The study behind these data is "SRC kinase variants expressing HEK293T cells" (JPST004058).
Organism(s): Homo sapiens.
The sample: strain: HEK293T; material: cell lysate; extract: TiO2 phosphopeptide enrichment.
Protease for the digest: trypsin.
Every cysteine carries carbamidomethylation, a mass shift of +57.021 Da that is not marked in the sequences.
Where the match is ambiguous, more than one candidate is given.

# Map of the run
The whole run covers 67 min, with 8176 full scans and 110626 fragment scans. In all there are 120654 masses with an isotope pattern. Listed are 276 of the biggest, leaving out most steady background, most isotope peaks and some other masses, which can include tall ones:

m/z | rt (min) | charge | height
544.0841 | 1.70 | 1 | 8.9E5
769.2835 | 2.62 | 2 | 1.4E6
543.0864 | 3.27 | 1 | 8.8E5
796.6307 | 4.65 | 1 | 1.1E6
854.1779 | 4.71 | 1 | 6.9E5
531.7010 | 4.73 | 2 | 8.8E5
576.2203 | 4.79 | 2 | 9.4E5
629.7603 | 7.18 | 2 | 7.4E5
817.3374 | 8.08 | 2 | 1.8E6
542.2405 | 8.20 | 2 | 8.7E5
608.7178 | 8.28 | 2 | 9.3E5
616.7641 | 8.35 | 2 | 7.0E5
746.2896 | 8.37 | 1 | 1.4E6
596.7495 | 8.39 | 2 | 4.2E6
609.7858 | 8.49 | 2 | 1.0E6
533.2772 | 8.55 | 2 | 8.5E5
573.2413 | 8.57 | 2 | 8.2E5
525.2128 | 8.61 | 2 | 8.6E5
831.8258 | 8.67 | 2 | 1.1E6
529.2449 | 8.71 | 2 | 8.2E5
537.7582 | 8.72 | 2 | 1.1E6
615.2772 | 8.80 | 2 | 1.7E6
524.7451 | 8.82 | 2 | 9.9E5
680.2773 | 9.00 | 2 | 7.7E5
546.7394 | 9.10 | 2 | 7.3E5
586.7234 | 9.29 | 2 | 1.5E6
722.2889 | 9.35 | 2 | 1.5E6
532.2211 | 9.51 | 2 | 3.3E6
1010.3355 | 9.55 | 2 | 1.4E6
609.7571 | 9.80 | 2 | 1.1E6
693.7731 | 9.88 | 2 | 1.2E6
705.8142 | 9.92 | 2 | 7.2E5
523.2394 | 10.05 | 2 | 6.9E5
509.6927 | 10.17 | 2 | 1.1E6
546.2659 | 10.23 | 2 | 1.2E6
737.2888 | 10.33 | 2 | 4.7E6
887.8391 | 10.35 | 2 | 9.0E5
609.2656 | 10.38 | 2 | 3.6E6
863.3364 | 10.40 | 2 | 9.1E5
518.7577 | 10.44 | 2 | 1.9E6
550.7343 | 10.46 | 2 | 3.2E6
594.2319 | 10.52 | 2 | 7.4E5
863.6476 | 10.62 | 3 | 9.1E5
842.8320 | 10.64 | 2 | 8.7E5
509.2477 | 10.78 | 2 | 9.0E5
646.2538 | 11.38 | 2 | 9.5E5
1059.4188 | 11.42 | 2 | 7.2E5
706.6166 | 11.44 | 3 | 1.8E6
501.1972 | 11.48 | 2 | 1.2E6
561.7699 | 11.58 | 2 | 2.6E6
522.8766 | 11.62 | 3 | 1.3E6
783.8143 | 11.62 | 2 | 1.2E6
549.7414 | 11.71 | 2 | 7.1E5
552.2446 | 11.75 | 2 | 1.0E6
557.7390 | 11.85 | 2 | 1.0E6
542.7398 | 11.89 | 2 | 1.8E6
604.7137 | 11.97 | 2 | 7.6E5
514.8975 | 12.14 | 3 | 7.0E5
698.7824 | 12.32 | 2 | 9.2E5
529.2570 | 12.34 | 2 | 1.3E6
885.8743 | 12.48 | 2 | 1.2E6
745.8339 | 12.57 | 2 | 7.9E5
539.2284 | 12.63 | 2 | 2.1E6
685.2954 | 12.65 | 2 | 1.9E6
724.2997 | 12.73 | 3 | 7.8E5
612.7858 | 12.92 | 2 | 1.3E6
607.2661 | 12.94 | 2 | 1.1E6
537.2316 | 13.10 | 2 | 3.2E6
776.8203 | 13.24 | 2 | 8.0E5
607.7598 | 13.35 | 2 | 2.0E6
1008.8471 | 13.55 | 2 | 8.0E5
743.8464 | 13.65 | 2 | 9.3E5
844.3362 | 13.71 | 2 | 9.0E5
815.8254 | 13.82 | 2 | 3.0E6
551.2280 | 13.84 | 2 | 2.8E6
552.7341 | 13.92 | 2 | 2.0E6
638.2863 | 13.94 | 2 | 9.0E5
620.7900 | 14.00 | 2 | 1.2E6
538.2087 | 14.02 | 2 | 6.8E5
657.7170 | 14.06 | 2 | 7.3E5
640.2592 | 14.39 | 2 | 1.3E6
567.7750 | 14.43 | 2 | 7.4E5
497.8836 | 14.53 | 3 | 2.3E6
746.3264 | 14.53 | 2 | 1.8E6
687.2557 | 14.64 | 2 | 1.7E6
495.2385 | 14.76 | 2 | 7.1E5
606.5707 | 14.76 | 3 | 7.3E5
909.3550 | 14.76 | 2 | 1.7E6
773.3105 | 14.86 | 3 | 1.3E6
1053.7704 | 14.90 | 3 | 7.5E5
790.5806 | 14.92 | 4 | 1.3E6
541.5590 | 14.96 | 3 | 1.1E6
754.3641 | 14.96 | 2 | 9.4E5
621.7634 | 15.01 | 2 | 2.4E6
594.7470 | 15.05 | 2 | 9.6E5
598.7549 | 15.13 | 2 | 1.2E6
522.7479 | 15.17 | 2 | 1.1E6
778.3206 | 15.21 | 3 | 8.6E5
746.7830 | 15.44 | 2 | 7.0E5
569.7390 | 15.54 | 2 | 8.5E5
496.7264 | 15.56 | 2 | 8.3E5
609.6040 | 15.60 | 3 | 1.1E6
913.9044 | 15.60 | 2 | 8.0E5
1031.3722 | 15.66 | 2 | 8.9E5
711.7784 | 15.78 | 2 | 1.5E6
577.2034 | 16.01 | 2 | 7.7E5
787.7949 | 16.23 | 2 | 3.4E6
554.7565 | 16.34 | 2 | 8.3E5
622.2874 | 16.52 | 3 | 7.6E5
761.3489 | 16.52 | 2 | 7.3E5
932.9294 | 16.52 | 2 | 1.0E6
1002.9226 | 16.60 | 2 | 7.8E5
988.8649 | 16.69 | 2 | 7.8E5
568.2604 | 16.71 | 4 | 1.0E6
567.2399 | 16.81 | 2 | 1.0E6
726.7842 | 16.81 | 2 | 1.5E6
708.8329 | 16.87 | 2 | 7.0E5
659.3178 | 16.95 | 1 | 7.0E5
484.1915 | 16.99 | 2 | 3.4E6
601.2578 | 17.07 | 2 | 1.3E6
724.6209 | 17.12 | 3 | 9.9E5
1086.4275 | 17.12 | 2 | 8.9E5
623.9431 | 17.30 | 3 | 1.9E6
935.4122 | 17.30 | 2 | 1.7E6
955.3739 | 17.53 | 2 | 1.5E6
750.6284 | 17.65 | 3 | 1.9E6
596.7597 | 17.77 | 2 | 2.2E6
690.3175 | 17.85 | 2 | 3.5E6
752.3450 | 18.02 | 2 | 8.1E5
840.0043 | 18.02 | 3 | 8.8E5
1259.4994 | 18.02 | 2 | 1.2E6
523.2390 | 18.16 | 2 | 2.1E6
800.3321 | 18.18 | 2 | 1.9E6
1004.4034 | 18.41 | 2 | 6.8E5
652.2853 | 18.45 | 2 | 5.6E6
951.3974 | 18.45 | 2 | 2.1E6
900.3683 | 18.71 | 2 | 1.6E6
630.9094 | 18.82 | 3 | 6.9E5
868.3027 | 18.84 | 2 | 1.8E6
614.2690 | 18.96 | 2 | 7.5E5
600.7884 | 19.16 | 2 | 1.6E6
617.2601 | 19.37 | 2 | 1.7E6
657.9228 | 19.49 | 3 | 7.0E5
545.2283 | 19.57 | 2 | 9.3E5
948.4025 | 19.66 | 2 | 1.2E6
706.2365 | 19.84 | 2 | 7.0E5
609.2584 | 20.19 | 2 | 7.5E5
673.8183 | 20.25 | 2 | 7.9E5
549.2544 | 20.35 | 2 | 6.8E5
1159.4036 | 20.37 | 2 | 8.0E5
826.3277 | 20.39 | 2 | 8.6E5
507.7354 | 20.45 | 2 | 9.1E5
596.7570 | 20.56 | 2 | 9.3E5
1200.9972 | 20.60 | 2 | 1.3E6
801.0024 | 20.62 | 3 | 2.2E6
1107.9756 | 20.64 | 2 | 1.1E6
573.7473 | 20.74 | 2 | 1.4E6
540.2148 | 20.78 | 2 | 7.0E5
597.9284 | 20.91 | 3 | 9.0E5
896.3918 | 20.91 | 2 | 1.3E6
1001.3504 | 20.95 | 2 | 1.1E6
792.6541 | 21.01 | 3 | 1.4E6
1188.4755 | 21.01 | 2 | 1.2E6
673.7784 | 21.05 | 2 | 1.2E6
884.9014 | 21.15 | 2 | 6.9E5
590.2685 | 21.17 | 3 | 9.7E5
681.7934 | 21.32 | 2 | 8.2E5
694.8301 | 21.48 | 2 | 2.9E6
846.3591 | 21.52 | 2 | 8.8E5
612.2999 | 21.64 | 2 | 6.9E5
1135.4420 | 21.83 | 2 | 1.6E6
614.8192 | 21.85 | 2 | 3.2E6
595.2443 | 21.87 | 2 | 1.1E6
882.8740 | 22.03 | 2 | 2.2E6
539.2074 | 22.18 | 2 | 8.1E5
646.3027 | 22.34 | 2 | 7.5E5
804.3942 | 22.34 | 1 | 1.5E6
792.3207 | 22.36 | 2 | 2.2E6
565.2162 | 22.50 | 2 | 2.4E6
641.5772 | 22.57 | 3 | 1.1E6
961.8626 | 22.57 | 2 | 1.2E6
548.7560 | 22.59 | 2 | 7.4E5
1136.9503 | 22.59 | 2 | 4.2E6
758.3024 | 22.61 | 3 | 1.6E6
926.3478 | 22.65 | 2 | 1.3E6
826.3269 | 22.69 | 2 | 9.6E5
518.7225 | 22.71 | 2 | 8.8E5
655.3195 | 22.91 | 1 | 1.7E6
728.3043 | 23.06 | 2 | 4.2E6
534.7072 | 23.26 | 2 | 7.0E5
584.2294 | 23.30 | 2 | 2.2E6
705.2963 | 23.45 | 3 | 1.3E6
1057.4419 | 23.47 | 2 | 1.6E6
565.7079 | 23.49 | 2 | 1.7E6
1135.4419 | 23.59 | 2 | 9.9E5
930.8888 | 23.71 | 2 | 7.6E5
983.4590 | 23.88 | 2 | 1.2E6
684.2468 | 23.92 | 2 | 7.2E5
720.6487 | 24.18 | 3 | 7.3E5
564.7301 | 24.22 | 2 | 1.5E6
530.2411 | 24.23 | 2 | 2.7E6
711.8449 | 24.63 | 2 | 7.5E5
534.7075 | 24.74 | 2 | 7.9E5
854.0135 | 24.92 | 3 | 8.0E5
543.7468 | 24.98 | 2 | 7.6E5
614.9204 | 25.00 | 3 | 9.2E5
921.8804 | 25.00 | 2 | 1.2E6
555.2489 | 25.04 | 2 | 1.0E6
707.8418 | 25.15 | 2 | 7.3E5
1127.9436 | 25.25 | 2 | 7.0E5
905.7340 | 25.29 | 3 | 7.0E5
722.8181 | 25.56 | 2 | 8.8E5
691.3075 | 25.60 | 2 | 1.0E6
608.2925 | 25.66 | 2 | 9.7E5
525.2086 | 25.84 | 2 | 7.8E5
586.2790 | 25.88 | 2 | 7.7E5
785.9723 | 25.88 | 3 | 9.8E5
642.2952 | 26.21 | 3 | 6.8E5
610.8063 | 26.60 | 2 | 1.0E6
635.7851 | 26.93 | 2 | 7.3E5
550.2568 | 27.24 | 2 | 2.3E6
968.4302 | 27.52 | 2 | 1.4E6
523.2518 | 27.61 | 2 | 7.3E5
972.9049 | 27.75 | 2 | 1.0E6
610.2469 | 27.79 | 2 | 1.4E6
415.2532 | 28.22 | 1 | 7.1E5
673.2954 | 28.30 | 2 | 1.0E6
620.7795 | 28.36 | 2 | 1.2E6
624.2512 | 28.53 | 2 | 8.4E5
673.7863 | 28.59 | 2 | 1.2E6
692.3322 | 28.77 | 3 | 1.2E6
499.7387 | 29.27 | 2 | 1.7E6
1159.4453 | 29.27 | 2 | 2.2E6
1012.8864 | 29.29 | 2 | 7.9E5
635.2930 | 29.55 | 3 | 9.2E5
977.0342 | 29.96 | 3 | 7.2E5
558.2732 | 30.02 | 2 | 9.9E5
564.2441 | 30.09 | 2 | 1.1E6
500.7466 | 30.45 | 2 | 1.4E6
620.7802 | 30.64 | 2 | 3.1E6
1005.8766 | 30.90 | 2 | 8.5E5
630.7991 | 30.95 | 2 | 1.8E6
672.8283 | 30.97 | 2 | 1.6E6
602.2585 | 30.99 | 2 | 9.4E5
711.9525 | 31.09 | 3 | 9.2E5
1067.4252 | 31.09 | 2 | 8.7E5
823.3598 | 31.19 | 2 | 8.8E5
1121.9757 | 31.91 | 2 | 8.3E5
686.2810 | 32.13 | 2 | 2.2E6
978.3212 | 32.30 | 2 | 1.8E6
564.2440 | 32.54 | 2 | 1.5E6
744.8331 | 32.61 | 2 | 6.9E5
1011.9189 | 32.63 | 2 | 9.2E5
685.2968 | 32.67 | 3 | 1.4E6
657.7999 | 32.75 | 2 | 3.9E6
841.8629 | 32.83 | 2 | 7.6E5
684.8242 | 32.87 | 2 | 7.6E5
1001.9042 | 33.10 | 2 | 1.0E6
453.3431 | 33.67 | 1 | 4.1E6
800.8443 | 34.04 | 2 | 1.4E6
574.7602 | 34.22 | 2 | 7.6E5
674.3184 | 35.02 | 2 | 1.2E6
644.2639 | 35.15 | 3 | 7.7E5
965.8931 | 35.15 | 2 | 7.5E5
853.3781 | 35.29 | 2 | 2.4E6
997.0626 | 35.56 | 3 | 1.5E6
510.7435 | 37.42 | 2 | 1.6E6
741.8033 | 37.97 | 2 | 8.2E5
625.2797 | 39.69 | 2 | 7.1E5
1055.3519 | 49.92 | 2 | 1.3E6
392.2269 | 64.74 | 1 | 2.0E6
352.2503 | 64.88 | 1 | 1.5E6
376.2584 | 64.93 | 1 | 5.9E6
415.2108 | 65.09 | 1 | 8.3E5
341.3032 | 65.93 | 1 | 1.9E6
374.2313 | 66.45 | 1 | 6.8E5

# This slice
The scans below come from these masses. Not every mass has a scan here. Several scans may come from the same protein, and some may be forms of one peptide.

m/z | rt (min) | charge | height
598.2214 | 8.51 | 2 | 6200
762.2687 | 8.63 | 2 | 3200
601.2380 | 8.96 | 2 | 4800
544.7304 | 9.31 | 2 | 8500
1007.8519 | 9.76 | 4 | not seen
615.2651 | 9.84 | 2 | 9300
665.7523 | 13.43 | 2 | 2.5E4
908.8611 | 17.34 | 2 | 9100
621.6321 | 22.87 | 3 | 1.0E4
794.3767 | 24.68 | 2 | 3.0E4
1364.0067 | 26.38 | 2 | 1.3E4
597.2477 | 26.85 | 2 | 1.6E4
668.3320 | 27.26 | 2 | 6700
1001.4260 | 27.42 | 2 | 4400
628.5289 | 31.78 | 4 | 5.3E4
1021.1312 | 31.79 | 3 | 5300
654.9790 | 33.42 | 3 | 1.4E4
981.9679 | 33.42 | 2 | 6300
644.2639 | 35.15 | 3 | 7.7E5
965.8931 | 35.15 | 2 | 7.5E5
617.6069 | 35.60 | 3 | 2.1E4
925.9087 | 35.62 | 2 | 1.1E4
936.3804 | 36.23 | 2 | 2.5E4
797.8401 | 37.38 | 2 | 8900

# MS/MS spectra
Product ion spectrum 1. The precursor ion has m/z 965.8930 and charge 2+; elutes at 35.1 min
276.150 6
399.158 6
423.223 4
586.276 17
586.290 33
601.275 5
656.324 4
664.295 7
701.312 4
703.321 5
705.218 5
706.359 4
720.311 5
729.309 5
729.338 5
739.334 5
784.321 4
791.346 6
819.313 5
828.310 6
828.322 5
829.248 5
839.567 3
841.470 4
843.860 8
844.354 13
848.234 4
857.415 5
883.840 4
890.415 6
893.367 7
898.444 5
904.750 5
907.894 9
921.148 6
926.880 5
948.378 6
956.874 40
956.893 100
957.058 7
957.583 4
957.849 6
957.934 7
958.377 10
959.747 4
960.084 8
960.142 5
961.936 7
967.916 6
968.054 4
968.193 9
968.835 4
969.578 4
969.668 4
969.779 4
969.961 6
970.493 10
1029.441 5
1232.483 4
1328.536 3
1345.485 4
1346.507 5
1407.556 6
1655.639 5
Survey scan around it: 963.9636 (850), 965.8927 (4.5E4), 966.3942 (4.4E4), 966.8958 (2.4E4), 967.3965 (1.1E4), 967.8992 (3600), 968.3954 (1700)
Peak assignments: 276.15 y2 +EK; 423.22 y3 +F; 586.29 y4 +Y; 701.31 y5 +D; 857.42 y6 +R; 970.49 y7 +L; 664.30 y9 2+ +Y(ph)N; 843.86 y12 2+ +TEE; 1345.49 b10; 1655.64 b12 +YF; 828.32 b12 2+; 720.31 y10-NH3 2+; 784.32 y11-H2O 2+; 819.31 b12-H2O 2+; 883.84 b13-H2O 2+; 956.89 p-H2O 2+; 844.35 y12 2+ M+1
Call: EDTEEY(ph)NLRDYFEK
Estimated probability: 98%
Next best: n/a
Source protein: Heterogeneous nuclear ribonucleoprotein A3 (HNRNPA3, P51991)

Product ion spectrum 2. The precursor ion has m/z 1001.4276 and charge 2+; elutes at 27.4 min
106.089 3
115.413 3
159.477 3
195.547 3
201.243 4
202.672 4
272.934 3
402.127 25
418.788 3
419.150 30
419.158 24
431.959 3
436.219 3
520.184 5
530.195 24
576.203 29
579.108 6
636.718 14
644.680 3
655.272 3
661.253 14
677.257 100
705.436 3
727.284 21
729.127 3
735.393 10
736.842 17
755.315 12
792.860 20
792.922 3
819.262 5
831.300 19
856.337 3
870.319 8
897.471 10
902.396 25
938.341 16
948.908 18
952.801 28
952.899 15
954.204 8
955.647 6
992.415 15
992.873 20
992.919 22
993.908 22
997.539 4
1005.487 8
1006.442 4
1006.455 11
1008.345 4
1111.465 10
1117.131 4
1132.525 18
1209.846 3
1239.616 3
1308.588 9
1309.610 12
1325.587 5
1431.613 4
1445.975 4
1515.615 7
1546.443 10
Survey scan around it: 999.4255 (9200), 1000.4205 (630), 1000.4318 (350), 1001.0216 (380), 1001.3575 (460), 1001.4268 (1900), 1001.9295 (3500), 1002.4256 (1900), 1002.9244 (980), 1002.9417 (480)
Peak assignments: 576.20 y4; 677.26 y5 +T; 1132.53 y9; 736.84 y12 2+ +PQD; 402.13 b4; 530.20 b5 +Q; 870.32 b8 +PQD; 1111.47 b10 +QI; 1325.59 b12 +TI; 1308.59 b12-NH3; 992.42 p-H2O 2+; 992.92 p-NH3 2+
Call: DDGNQPQDQITITGY(ph)EK
Estimated probability: 90%
Next best: n/a
Source protein: Vigilin (HDLBP, Q00341)

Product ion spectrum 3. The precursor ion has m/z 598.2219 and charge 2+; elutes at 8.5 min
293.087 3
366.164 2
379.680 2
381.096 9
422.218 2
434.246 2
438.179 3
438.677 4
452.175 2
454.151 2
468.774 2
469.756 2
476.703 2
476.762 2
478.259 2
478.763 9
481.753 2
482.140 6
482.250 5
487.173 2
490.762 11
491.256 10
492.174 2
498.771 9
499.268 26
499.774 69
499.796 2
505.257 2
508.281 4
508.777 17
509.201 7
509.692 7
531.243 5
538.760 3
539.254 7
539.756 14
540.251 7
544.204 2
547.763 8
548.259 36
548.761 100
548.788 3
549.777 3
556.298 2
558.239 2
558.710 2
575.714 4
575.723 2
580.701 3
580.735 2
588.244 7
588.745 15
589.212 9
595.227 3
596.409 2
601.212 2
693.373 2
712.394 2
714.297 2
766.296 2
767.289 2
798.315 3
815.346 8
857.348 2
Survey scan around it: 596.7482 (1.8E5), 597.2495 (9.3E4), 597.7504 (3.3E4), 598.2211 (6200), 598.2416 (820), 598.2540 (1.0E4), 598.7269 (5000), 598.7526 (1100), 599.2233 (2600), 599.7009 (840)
Peak assignments: 293.09 y2 +NC; 487.17 y4 +GH; 601.21 y5 +N; 714.30 y6 +I; 815.35 y7 +T; 476.70 y8 2+ +H; 381.10 b2 +Y(ph)H; 482.14 b3 +T; 595.23 b4 +I; 766.30 b6 +NG; 452.18 b7 2+ +H; 509.20 b8 2+ +N; 798.32 y7-NH3; 454.15 a3; 589.21 p-H2O 2+
Call: Y(ph)HTINGHNC
Estimated probability: 90%
Next best: n/a
Source protein: Heterogeneous nuclear ribonucleoprotein A3 (HNRNPA3, P51991)

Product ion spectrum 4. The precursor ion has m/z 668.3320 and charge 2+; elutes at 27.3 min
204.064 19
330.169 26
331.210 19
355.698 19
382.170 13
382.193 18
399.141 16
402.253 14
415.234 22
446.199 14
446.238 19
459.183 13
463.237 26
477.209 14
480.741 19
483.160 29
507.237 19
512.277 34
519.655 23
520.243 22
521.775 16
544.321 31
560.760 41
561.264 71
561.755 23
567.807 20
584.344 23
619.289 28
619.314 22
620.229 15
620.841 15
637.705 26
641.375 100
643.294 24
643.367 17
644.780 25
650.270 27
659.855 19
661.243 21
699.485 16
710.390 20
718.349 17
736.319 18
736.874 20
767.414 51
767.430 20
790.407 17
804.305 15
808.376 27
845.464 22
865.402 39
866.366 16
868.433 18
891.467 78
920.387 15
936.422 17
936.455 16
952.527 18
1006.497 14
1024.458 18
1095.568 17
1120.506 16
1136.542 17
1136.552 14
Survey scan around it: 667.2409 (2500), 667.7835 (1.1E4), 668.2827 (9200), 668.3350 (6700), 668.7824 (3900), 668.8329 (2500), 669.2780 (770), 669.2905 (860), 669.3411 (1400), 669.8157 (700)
Peak assignments: 544.32 y4; 891.47 y7 +PYS; 446.24 y7 2+; 1006.50 y8 +D; 330.17 b3 +SLE
Call: SLEDPYSQQIR
Estimated probability: 90%
Next best: n/a
Source protein: Integrator complex subunit 7 (INTS7, Q9NVH2)

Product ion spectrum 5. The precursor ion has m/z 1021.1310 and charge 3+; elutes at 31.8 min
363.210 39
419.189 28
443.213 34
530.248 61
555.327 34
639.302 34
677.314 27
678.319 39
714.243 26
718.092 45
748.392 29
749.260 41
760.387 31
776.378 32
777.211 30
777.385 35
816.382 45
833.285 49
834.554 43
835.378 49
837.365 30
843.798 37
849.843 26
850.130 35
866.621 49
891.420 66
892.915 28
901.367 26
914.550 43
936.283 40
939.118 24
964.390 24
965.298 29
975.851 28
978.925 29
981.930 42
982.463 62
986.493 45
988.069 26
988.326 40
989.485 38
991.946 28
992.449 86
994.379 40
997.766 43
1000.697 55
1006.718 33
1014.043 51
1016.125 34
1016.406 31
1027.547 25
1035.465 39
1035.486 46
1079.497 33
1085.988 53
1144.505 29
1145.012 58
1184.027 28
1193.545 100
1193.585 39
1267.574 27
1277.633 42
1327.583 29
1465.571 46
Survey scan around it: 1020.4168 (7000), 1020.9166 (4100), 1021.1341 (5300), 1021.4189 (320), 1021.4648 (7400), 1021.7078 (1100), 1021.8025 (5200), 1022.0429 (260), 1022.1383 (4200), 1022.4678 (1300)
Peak assignments: 892.92 y17 2+; 991.95 y19 2+ +PT; 1035.47 y20 2+ +S; 1085.99 y21 2+ +T; 443.21 b4; 530.25 b5 +S; 677.31 b6 +F; 776.38 b7 +V; 891.42 b8 +D; 992.45 b9 +T; 1079.50 b10 +S; 363.21 y6-H2O 2+; 986.49 y20-H3PO4 2+; 1184.03 y23-H2O 2+
Call: VVDESFVDTSPTGPSSADATTS(ph)SEELPKK
Estimated probability: 30%
Next best: VVDESFVDTSPTGPSSADATTSS(ph)EELPKK (prob. 25%); VVDESFVDTSPTGPSSADATT(ph)SSEELPKK (prob. 15%); VVDESFVDTSPTGPSSADAT(ph)TSSEELPKK (prob. 15%)
The peaks do not settle the modification site.
Source protein: DNA-directed RNA polymerase III subunit RPC8 (POLR3H, Q9Y535), if the peptide is right

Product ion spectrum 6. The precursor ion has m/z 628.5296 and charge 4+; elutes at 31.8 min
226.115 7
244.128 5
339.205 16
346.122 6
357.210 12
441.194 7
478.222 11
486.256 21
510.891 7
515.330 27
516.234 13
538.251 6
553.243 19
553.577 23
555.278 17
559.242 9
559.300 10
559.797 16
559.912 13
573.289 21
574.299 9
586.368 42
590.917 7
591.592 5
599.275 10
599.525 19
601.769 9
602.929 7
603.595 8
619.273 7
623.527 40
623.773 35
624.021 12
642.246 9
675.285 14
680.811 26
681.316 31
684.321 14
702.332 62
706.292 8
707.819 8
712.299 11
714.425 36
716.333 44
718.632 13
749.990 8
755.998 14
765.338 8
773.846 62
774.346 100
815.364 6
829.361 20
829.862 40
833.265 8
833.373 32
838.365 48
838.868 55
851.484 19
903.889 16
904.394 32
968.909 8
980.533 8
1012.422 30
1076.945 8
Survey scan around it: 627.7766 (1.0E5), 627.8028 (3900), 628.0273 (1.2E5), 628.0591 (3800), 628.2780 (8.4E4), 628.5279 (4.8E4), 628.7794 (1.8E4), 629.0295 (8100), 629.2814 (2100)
Peak assignments: no assignments
Call: unknown

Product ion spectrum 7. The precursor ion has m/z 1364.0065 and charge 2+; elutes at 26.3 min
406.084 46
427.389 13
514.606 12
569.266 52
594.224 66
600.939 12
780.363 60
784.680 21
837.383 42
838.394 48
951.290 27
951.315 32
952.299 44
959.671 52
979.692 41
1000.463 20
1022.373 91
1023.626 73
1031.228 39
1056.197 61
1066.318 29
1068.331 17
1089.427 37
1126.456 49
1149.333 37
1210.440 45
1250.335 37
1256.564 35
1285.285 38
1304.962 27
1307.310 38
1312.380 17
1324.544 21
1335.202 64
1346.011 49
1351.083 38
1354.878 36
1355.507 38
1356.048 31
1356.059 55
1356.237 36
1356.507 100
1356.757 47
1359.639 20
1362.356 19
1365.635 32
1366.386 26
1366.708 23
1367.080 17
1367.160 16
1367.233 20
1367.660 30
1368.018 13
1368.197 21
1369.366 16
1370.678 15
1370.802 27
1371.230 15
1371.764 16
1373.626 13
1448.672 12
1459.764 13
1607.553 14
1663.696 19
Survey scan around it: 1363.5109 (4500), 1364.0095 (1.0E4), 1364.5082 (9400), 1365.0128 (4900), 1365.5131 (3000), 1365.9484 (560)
Peak assignments: 569.27 y5; 780.36 y8 +GGP; 837.38 y9 +G; 1000.46 y10 +Y; 1210.44 y26 2+; 594.22 b7; 951.29 b10 +GGY(ph); 1066.32 b11 +N(deam); 1355.51 p-NH3 2+
Call: GSYGGGDGGY(ph)N(deam)GFGGDGGNYGGGPGYSSR
Estimated probability: 80%
Next best: n/a
Source protein: Heterogeneous nuclear ribonucleoprotein A3 (HNRNPA3, P51991), if the peptide is right

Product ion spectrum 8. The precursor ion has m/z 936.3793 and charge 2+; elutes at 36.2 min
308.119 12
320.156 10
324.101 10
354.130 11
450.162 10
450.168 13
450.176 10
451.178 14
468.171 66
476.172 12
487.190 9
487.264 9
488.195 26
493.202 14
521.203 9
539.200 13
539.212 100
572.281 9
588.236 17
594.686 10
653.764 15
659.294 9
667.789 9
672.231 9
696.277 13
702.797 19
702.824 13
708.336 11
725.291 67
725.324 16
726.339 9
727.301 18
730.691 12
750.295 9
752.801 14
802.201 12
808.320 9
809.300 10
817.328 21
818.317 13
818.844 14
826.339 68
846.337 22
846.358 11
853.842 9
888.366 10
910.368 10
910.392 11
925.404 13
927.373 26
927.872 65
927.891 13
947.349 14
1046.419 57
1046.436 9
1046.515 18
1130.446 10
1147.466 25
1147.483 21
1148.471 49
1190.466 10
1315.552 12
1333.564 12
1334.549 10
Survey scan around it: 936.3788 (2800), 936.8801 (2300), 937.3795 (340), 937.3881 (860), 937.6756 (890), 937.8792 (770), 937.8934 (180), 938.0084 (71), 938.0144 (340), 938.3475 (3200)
Peak assignments: 354.13 y3 +DGY; 468.17 y4 +N; 539.21 y5 +A; 725.29 y6 +W; 826.34 y7 +T; 925.40 y8 +V; 818.32 b6; 947.35 b7 +E; 1046.42 b8 +V; 1147.47 b9 +T; 1333.56 b10 +W; 702.80 b11 2+ +A; 817.33 b13 2+ +ND; 450.16 y4-H2O; 521.20 y5-H2O; 808.32 y7-H2O; 809.30 y7-NH3; 1130.45 b9-NH3; 1315.55 b10-H2O; 927.37 p-H2O 2+; 927.87 p-NH3 2+; 487.19 internal WAND
Call: AKYPDY(ph)EVTWANDGY
Estimated probability: 65%
Next best: AKY(ph)PDYEVTWANDGY (prob. 30%)
The peaks do not settle the modification site.
Source protein: 14 kDa phosphohistidine phosphatase (PHPT1, Q9NRX4)

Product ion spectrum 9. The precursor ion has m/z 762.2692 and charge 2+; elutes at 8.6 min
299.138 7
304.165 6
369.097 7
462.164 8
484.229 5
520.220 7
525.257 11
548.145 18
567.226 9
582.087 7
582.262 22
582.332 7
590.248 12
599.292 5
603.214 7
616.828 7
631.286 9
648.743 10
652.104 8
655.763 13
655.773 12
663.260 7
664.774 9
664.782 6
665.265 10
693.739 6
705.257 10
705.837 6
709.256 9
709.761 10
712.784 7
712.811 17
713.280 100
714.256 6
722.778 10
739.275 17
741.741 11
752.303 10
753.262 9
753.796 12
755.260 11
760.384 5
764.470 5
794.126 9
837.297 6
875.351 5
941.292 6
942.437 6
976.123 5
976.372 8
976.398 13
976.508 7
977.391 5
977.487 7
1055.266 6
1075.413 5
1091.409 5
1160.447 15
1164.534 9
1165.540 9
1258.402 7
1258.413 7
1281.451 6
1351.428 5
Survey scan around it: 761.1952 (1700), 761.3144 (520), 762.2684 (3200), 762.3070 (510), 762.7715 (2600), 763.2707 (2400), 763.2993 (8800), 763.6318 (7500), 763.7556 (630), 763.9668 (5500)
Peak assignments: 304.17 y2 +ER; 663.26 y5 +DED; 976.37 y8 +PSE; 1091.41 y9 +D; 1258.41 y10 +S(ph); 693.74 y11 2+ +Q; 548.15 b4; 1160.45 y10-H3PO4; 713.28 p-H3PO4 2+; 753.26 p-H2O 2+
Call: HQS(ph)DPSEDEDER
Estimated probability: 99%
Next best: n/a
Source protein: Serine/threonine-protein kinase Sgk3 (SGK3, Q96BR1)

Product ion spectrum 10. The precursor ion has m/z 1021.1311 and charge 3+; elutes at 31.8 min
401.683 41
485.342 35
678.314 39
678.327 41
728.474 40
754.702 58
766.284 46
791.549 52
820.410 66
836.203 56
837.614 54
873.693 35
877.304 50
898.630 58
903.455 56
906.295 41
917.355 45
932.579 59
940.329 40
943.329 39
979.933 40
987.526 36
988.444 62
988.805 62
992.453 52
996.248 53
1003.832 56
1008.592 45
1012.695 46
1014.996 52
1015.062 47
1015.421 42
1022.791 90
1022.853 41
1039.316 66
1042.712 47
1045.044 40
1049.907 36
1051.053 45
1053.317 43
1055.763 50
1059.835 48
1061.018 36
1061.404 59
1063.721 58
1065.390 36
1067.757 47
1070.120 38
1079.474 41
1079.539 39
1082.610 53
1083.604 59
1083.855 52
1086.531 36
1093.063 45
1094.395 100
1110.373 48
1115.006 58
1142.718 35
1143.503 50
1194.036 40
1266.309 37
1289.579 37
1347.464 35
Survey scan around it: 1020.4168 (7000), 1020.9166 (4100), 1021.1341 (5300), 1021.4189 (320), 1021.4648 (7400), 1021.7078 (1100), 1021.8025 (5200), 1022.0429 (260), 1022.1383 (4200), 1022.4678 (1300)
Peak assignments: 485.34 y4; 1143.50 y22 2+; 992.45 b9; 1079.47 b10 +S
Call: VVDESFVDTSPTGPSSADATTS(ph)SEELPKK
Estimated probability: 15%
Next best: VVDESFVDTSPTGPSSADATTSS(ph)EELPKK (prob. 15%); VVDESFVDTSPTGPSSADATT(ph)SSEELPKK (prob. 10%); VVDESFVDTSPTGPSSADAT(ph)TSSEELPKK (prob. 5%)
The peaks do not settle the modification site.
Source protein: DNA-directed RNA polymerase III subunit RPC8 (POLR3H, Q9Y535), if the peptide is right

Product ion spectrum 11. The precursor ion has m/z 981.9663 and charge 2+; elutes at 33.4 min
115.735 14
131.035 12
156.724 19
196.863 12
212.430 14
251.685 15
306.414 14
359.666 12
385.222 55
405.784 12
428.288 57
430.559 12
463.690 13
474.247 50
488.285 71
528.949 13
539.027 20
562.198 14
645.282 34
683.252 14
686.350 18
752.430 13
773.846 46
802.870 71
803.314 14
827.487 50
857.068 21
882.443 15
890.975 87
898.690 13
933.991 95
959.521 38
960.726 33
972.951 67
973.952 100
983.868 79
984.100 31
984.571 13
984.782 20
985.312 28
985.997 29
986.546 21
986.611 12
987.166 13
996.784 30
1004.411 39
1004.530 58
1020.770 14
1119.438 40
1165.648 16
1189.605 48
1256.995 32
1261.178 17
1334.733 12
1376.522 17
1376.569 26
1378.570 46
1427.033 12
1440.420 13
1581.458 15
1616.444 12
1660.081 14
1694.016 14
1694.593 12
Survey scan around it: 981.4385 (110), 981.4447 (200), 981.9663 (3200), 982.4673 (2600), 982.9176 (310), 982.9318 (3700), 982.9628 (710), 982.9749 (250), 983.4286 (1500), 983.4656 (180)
Peak assignments: 645.28 y4; 1004.41 y7 +TEE; 1119.44 y8 +D; 1376.57 y10 +KE; 773.85 y12 2+ +GI; 959.52 b9; 1189.61 b11 +TE; 385.22 y3-NH3; 972.95 p-H2O 2+
Call: IFVGGIKEDTEEY(ph)NLR
Estimated probability: 90%
Next best: n/a
Source protein: Heterogeneous nuclear ribonucleoprotein A3 (HNRNPA3, P51991)

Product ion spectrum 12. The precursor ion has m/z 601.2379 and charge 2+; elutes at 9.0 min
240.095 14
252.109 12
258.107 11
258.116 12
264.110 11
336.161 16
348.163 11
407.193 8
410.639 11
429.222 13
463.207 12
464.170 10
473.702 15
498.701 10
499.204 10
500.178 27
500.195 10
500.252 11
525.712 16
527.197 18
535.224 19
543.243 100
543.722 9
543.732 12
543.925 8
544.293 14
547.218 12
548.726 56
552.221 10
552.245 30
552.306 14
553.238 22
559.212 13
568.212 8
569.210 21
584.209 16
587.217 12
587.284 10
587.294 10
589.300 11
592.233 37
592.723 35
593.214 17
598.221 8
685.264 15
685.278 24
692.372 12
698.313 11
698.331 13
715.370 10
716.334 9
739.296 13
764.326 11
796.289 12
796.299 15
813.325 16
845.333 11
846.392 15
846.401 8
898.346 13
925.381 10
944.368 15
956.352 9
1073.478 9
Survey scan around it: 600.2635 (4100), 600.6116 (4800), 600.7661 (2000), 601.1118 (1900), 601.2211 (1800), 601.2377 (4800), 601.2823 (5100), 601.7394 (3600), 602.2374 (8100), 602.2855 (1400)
Peak assignments: 527.20 y4; 685.26 y6 +SA; 813.33 y7 +Q; 944.37 y8 +M; 258.11 b2 +QE; 429.22 y4-H3PO4; 500.25 y5-H3PO4; 587.29 y6-H3PO4; 796.30 y7-NH3; 846.39 y8-H3PO4; 464.17 y8-NH3 2+; 240.10 b2-H2O; 499.20 b4-H2O; 500.18 b4-NH3; 587.22 b5-NH3; 552.25 p-H3PO4 2+; 592.23 p-H2O 2+; 592.72 p-NH3 2+
Call: QEMQSAGS(ph)QR
Estimated probability: 99%
Next best: n/a
Source protein: Heterogeneous nuclear ribonucleoprotein A3 (HNRNPA3, P51991)

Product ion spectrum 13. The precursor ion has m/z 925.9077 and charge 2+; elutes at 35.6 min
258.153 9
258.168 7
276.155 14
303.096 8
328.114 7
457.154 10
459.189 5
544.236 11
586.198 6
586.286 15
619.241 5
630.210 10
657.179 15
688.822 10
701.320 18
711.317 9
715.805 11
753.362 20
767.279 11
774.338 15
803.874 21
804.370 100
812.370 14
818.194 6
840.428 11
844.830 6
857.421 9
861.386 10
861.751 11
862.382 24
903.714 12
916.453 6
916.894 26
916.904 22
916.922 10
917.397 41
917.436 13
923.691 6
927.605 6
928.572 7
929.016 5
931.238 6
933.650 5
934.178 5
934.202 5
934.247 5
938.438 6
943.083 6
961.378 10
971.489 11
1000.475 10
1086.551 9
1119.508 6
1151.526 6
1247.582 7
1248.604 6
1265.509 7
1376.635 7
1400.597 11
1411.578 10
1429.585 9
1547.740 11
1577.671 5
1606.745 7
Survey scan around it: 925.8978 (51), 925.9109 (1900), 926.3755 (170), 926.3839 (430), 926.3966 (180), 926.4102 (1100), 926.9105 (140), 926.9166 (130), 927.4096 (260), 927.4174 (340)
Against scan 1, this peptide measures about 79.97 Da lighter. Shared peaks include that scan's y2, y4, y5 and y6. Moved by the same mass, divided by the ion's charge: scan 1's b10 to 1265.51, y12 2+ to 803.87.
Peak assignments: 276.16 y2 +EK; 586.29 y4 +YF; 701.32 y5 +D; 857.42 y6 +R; 1247.58 y9 +YNL; 1376.64 y10 +E; 688.82 y10 2+; 753.36 y11 2+ +E; 1606.75 y12 +T; 803.87 y12 2+; 861.39 y13 2+ +D; 767.28 b6; 1265.51 b10; 328.11 b3-H2O; 457.15 b4-H2O; 586.20 b5-H2O; 1411.58 b11-NH3; 916.90 p-H2O 2+; 917.40 p-NH3 2+
Call: EDTEEYNLRDYFEK
Estimated probability: 99%
Next best: n/a
Source protein: Heterogeneous nuclear ribonucleoprotein A3 (HNRNPA3, P51991)

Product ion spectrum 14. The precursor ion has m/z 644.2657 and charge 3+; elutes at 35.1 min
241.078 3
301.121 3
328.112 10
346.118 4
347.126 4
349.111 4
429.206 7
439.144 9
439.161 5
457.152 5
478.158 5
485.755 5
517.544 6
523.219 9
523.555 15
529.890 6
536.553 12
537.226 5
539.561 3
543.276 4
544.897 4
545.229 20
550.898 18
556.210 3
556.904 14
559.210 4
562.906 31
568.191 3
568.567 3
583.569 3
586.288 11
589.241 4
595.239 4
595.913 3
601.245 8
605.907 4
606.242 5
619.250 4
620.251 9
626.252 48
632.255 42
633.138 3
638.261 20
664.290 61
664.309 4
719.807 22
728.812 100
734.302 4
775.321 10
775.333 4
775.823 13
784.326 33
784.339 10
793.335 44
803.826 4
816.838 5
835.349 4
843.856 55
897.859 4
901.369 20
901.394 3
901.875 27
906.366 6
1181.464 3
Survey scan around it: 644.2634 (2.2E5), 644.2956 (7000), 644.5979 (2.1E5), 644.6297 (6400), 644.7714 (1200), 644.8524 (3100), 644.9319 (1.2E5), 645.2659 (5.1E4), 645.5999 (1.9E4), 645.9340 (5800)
Same neutral mass as scan 1, at another charge and at about the same time. The peaks in common include scan 1's y4, y9 2+ and y12 2+.
Peak assignments: 586.29 y4; 485.76 y7 2+ +LRD; 664.29 y9 2+ +Y(ph)N; 728.81 y10 2+ +E; 793.34 y11 2+ +E; 843.86 y12 2+ +T; 562.91 y12 3+; 901.37 y13 2+ +D; 601.25 y13 3+; 719.81 y10-H2O 2+; 784.33 y11-H2O 2+; 835.35 y12-NH3 2+; 328.11 b3-H2O; 638.26 p-H2O 3+; 901.88 y13 2+ M+1
Call: EDTEEY(ph)NLRDYFEK
Estimated probability: 99%
Next best: n/a
Source protein: Heterogeneous nuclear ribonucleoprotein A3 (HNRNPA3, P51991)

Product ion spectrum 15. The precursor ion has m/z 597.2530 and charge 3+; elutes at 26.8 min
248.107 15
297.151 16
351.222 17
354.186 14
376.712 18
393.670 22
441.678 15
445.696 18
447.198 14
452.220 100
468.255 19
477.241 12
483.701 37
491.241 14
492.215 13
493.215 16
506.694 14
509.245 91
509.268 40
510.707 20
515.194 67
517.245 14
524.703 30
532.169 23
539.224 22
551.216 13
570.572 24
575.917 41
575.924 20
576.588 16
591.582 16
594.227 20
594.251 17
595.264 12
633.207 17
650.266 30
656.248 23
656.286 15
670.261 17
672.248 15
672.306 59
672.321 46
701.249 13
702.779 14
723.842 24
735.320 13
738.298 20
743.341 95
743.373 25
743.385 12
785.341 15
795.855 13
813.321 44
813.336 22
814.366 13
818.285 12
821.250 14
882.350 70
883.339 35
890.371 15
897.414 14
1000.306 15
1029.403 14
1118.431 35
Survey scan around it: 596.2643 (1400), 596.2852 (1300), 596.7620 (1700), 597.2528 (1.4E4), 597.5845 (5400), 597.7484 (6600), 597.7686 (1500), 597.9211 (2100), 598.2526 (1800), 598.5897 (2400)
Peak assignments: 452.22 y4; 509.25 y5 +G; 672.31 y6 +Y; 743.34 y7 +A; 890.37 y8 +M(ox); 445.70 y8 2+; 650.27 b5; 813.34 b6 +Y; 1118.43 b9 +SM(ox)A; 492.22 y5-NH3; 882.35 b7-H2O; 441.68 b7-H2O 2+; 515.19 b8-H2O 2+; 575.92 p-CH4SO 3+; 591.58 p-NH3 3+
Call: IHVY(ph)GYSM(ox)AYGPAQH
Estimated probability: 95%
Next best: n/a
Source protein: 14 kDa phosphohistidine phosphatase (PHPT1, Q9NRX4)

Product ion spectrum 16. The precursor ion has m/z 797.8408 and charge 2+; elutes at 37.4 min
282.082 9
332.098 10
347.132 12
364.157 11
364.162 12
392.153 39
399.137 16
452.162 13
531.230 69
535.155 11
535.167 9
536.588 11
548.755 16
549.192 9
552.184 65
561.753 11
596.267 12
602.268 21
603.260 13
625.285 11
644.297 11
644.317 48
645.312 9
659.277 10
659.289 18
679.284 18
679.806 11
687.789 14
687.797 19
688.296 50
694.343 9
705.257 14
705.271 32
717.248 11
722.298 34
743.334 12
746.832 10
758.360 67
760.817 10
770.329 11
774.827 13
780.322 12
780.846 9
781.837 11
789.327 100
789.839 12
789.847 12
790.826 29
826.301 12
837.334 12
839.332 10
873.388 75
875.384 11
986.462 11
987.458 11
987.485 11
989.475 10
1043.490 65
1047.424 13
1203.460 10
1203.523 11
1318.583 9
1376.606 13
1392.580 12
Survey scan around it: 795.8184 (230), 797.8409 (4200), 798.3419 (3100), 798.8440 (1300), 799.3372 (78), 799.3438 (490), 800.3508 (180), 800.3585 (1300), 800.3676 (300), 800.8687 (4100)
Peak assignments: 531.23 y3 +Y(ph)LR; 644.32 y4 +L; 758.36 y5 +N; 873.39 y6 +D; 986.46 y7 +L; 1043.49 y8 +G; 1203.52 y9 +C; 602.27 y9 2+; 659.29 y10 2+ +N; 687.80 y11 2+ +G; 392.15 b4; 552.18 b5 +C; 722.30 b7 +GL; 837.33 b8 +D; 679.28 y11-NH3 2+; 760.82 y12-NH3 2+; 535.16 b5-NH3; 705.27 b7-NH3; 1047.42 b10-NH3; 364.16 a4; 789.33 p-NH3 2+; 987.46 y7 M+1
Call: GYGNCGLDNLY(ph)LR
Estimated probability: 99%
Next best: n/a
Source protein: Zinc finger protein 195 (ZNF195, O14628)

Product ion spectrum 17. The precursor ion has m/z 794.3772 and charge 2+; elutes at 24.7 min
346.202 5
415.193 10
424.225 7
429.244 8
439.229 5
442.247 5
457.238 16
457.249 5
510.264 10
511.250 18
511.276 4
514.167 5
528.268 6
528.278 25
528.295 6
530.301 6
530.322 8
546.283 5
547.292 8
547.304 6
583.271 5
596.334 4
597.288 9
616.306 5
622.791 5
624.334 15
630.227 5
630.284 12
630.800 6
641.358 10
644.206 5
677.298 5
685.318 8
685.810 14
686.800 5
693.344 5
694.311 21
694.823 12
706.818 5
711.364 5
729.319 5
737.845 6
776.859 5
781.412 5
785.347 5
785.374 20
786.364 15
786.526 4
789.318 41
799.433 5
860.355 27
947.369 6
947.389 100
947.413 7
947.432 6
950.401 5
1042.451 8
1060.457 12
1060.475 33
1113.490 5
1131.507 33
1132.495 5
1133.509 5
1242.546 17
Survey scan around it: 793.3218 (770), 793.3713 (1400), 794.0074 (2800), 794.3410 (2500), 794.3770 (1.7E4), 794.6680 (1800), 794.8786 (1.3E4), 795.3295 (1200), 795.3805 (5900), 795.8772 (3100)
Peak assignments: 546.28 y5; 789.32 y6 +Y(ph); 860.36 y7 +A; 947.39 y8 +S; 1060.48 y9 +L; 1131.51 y10 +A; 630.28 y11 2+ +Q; 694.31 y12 2+ +Q; 737.85 y13 2+ +S; 457.24 b4; 528.28 b5 +A; 641.36 b6 +L; 799.43 b8 +SA; 1042.45 b9 +Y(ph); 1113.49 b10 +A; 1242.55 y11-NH3; 685.32 y12-H2O 2+; 685.81 y12-NH3 2+; 729.32 y13-NH3 2+; 439.23 b4-H2O; 510.26 b5-H2O; 511.25 b5-NH3; 624.33 b6-NH3; 711.36 b7-NH3; 781.41 b8-H2O; 429.24 a4; 785.37 p-H2O 2+; 415.19 internal SQQA; 514.17 internal AY(ph)AQ
Call: ISQQALSAY(ph)AQAEK
Estimated probability: 99%
Next best: n/a
Source protein: Tetratricopeptide repeat protein 5 (TTC5, Q8N0Z6)

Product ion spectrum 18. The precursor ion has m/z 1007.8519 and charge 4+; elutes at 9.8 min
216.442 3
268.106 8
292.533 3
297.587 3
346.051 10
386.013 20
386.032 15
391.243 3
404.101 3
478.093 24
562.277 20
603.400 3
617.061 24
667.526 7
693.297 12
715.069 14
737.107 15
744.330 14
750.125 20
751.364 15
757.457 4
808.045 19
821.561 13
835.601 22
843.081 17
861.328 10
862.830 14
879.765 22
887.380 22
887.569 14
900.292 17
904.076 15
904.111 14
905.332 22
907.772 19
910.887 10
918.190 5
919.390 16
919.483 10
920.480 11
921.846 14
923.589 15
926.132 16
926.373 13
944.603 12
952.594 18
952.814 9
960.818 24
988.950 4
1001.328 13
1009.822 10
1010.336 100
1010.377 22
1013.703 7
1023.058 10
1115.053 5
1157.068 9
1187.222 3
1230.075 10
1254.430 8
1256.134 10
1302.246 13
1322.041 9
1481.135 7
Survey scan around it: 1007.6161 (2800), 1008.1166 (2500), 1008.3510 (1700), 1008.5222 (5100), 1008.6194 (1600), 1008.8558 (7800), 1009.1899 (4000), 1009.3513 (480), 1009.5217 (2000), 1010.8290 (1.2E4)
Peak assignments: no assignments
Call: no reliable match

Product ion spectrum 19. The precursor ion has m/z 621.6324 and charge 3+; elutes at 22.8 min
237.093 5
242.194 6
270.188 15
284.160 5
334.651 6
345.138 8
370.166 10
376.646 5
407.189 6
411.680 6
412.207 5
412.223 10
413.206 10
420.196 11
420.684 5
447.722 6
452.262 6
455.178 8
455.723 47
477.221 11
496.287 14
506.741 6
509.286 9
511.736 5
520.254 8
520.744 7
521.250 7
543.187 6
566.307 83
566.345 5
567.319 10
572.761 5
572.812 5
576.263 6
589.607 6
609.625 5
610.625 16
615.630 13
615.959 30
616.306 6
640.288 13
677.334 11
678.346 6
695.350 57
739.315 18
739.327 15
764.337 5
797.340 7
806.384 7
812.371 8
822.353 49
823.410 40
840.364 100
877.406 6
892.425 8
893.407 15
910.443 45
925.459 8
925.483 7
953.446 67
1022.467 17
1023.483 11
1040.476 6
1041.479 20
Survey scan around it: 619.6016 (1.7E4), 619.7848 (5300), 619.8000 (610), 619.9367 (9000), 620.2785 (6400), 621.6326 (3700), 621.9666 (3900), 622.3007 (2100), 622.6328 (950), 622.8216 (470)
Peak assignments: 452.26 y4; 509.29 y5 +G; 566.31 y6 +G; 695.35 y7 +E; 823.41 y8 +Q; 412.21 y8 2+; 910.44 y9 +S; 455.72 y9 2+; 797.34 y14 2+; 270.19 b2 +RL; 496.29 b4 +PE; 739.32 b5 +Y(ph); 370.17 b5 2+; 840.36 b6 +T; 420.68 b6 2+; 953.45 b7 +L; 477.22 b7 2+; 1040.48 b8 +S; 520.74 b8 2+; 677.33 y7-H2O; 806.38 y8-NH3; 892.43 y9-H2O; 893.41 y9-NH3; 822.35 b6-H2O; 411.68 b6-H2O 2+; 1022.47 b8-H2O; 511.74 b8-H2O 2+; 576.26 b9-NH3 2+; 640.29 b10-H2O 2+; 242.19 a2; 812.37 a6; 925.46 a7; 615.63 p-H2O 3+; 615.96 p-NH3 3+; 345.14 internal SQE; 521.25 b8 2+ M+1
Call: RLPEY(ph)TLSQEGGPAHK
Estimated probability: 99%
Next best: n/a
Source protein: Interferon-inducible double-stranded RNA-dependent protein kinase activator A (PRKRA, O75569)

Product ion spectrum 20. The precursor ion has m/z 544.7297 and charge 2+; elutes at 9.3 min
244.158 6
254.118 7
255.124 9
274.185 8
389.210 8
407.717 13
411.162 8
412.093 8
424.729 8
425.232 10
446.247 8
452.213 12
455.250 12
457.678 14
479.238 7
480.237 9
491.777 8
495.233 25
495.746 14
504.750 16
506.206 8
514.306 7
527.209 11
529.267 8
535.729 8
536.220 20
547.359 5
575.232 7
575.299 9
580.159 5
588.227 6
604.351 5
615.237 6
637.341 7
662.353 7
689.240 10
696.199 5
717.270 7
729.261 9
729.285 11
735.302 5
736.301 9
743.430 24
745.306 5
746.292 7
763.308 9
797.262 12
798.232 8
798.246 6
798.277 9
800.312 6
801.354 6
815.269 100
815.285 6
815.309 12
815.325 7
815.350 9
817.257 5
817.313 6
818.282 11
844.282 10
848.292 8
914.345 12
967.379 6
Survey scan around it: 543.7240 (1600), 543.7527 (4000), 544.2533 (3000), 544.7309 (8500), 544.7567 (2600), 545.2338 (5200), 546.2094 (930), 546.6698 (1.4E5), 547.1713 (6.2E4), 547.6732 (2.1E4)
Peak assignments: no assignments
Call: unassigned

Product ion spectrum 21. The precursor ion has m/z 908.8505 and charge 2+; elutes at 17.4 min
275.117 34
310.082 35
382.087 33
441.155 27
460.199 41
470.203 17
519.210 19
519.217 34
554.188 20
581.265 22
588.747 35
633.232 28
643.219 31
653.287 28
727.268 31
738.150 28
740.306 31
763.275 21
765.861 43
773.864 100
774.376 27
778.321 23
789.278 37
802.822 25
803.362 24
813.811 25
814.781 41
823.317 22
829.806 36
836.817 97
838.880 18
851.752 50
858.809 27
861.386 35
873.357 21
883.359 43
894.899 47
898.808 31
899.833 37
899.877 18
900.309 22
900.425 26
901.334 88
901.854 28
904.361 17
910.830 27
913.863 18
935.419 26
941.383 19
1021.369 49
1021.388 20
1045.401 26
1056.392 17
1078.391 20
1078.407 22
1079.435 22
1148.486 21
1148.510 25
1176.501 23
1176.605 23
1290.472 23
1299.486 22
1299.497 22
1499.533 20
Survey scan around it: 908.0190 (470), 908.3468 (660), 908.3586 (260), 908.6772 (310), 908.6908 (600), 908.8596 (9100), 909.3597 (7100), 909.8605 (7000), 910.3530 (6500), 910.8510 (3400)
Peak assignments: 763.28 y7; 1021.37 y11; 1078.39 y12 +G; 836.82 y18 2+; 519.22 b6; 883.36 b10; 778.32 b9-H2O; 899.83 p-H2O 2+
Call: GSPYGGGYGSGGGSGGY(ph)GSR
Estimated probability: 50%
Next best: GSPYGGGYGSGGGSGGYGS(ph)R (prob. 15%); GSPYGGGYGSGGGS(ph)GGYGSR (prob. 10%)
The peaks do not settle the modification site.
Source protein: Heterogeneous nuclear ribonucleoprotein A3 (HNRNPA3, P51991), if the peptide is right

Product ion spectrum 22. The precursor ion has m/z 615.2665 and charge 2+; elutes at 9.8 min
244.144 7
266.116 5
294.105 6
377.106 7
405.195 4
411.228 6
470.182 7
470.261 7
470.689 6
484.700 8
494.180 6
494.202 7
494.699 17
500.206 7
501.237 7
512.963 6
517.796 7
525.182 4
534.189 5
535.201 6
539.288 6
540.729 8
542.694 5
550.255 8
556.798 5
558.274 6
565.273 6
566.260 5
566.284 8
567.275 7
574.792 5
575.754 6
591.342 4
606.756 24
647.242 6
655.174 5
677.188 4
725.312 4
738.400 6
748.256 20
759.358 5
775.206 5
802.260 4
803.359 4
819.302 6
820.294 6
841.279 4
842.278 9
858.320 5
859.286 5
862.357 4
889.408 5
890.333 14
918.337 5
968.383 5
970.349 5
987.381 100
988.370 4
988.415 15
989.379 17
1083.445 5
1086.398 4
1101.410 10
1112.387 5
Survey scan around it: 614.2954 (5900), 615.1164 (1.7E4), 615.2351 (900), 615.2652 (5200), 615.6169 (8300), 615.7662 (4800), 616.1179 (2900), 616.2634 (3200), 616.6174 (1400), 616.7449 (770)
Peak assignments: 748.26 y5; 819.30 y6 +A; 890.33 y7 +A; 987.38 y8 +P; 494.20 y8 2+; 1101.41 y9 +N; 411.23 b4; 725.31 b6 +AY(ph); 968.38 b8 +EN; 484.70 b8 2+; 802.26 y6-NH3; 970.35 y8-NH3; 542.69 y9-NH3 2+; 566.28 p-H3PO4 2+; 606.76 p-NH3 2+
Call: KNPAAY(ph)ENDK
Estimated probability: 99%
Next best: n/a
Source protein: Cytochrome b-c1 complex subunit 8 (UQCRQ, O14949)

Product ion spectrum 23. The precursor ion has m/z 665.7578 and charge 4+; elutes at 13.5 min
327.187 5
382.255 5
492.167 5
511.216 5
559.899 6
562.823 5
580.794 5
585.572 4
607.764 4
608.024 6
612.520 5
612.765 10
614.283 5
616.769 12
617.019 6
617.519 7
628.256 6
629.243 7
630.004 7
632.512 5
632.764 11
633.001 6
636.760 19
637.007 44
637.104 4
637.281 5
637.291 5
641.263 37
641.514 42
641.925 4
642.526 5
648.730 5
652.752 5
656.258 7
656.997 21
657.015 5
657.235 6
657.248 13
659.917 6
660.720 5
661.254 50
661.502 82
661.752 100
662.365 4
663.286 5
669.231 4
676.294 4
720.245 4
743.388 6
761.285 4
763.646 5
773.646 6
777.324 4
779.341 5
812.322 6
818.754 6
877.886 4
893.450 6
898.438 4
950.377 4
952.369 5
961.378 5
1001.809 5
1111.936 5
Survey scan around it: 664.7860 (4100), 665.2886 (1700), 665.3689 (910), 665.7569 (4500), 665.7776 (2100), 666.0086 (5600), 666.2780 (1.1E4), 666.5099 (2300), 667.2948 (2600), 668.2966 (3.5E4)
Peak assignments: no assignments
Call: unidentified

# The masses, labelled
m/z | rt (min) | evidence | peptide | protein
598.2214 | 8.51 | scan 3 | Y(ph)HTINGHNC | HNRNPA3
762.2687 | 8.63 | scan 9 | HQS(ph)DPSEDEDER | SGK3
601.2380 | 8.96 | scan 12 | QEMQSAGS(ph)QR | HNRNPA3
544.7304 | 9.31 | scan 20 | unlabelled | -
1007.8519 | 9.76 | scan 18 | unlabelled | -
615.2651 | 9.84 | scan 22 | KNPAAY(ph)ENDK | UQCRQ
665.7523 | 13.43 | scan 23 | unlabelled | -
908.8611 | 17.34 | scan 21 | GSPYGGGYGSGGGSGGY(ph)GSR (only a guess) | HNRNPA3, if the peptide is right
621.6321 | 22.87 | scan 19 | RLPEY(ph)TLSQEGGPAHK | PRKRA
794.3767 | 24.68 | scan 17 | ISQQALSAY(ph)AQAEK | TTC5
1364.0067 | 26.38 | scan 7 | GSYGGGDGGY(ph)N(deam)GFGGDGGNYGGGPGYSSR (uncertain) | HNRNPA3, if the peptide is right
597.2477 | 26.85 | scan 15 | IHVY(ph)GYSM(ox)AYGPAQH | PHPT1
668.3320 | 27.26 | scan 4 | SLEDPYSQQIR | INTS7
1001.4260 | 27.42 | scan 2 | DDGNQPQDQITITGY(ph)EK | HDLBP
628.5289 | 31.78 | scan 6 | unlabelled | -
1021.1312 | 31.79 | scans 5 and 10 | VVDESFVDTSPTGPSSADATTS(ph)SEELPKK (only a guess) | POLR3H, if the peptide is right
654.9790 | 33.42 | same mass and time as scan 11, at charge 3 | IFVGGIKEDTEEY(ph)NLR | HNRNPA3
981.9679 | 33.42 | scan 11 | IFVGGIKEDTEEY(ph)NLR | HNRNPA3
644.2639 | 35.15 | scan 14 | EDTEEY(ph)NLRDYFEK | HNRNPA3
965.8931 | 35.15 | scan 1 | EDTEEY(ph)NLRDYFEK | HNRNPA3
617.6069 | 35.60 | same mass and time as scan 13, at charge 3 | EDTEEYNLRDYFEK | HNRNPA3
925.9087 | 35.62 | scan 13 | EDTEEYNLRDYFEK | HNRNPA3
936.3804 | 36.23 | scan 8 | AKYPDY(ph)EVTWANDGY (site uncertain) | PHPT1
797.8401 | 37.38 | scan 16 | GYGNCGLDNLY(ph)LR | ZNF195

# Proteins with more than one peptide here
- Scans 1, 3, 11, 12, 13 and 14: 4 peptides of Heterogeneous nuclear ribonucleoprotein A3 (HNRNPA3, P51991). These scans cover residues 128-148, 188-196 and 205-214 of its 378 residues. Scans 7 and 21 may belong here too.
- Scans 8 and 15: 2 peptides of 14 kDa phosphohistidine phosphatase (PHPT1, Q9NRX4). These scans cover residues 88-102 and 111-125 of its 125 residues.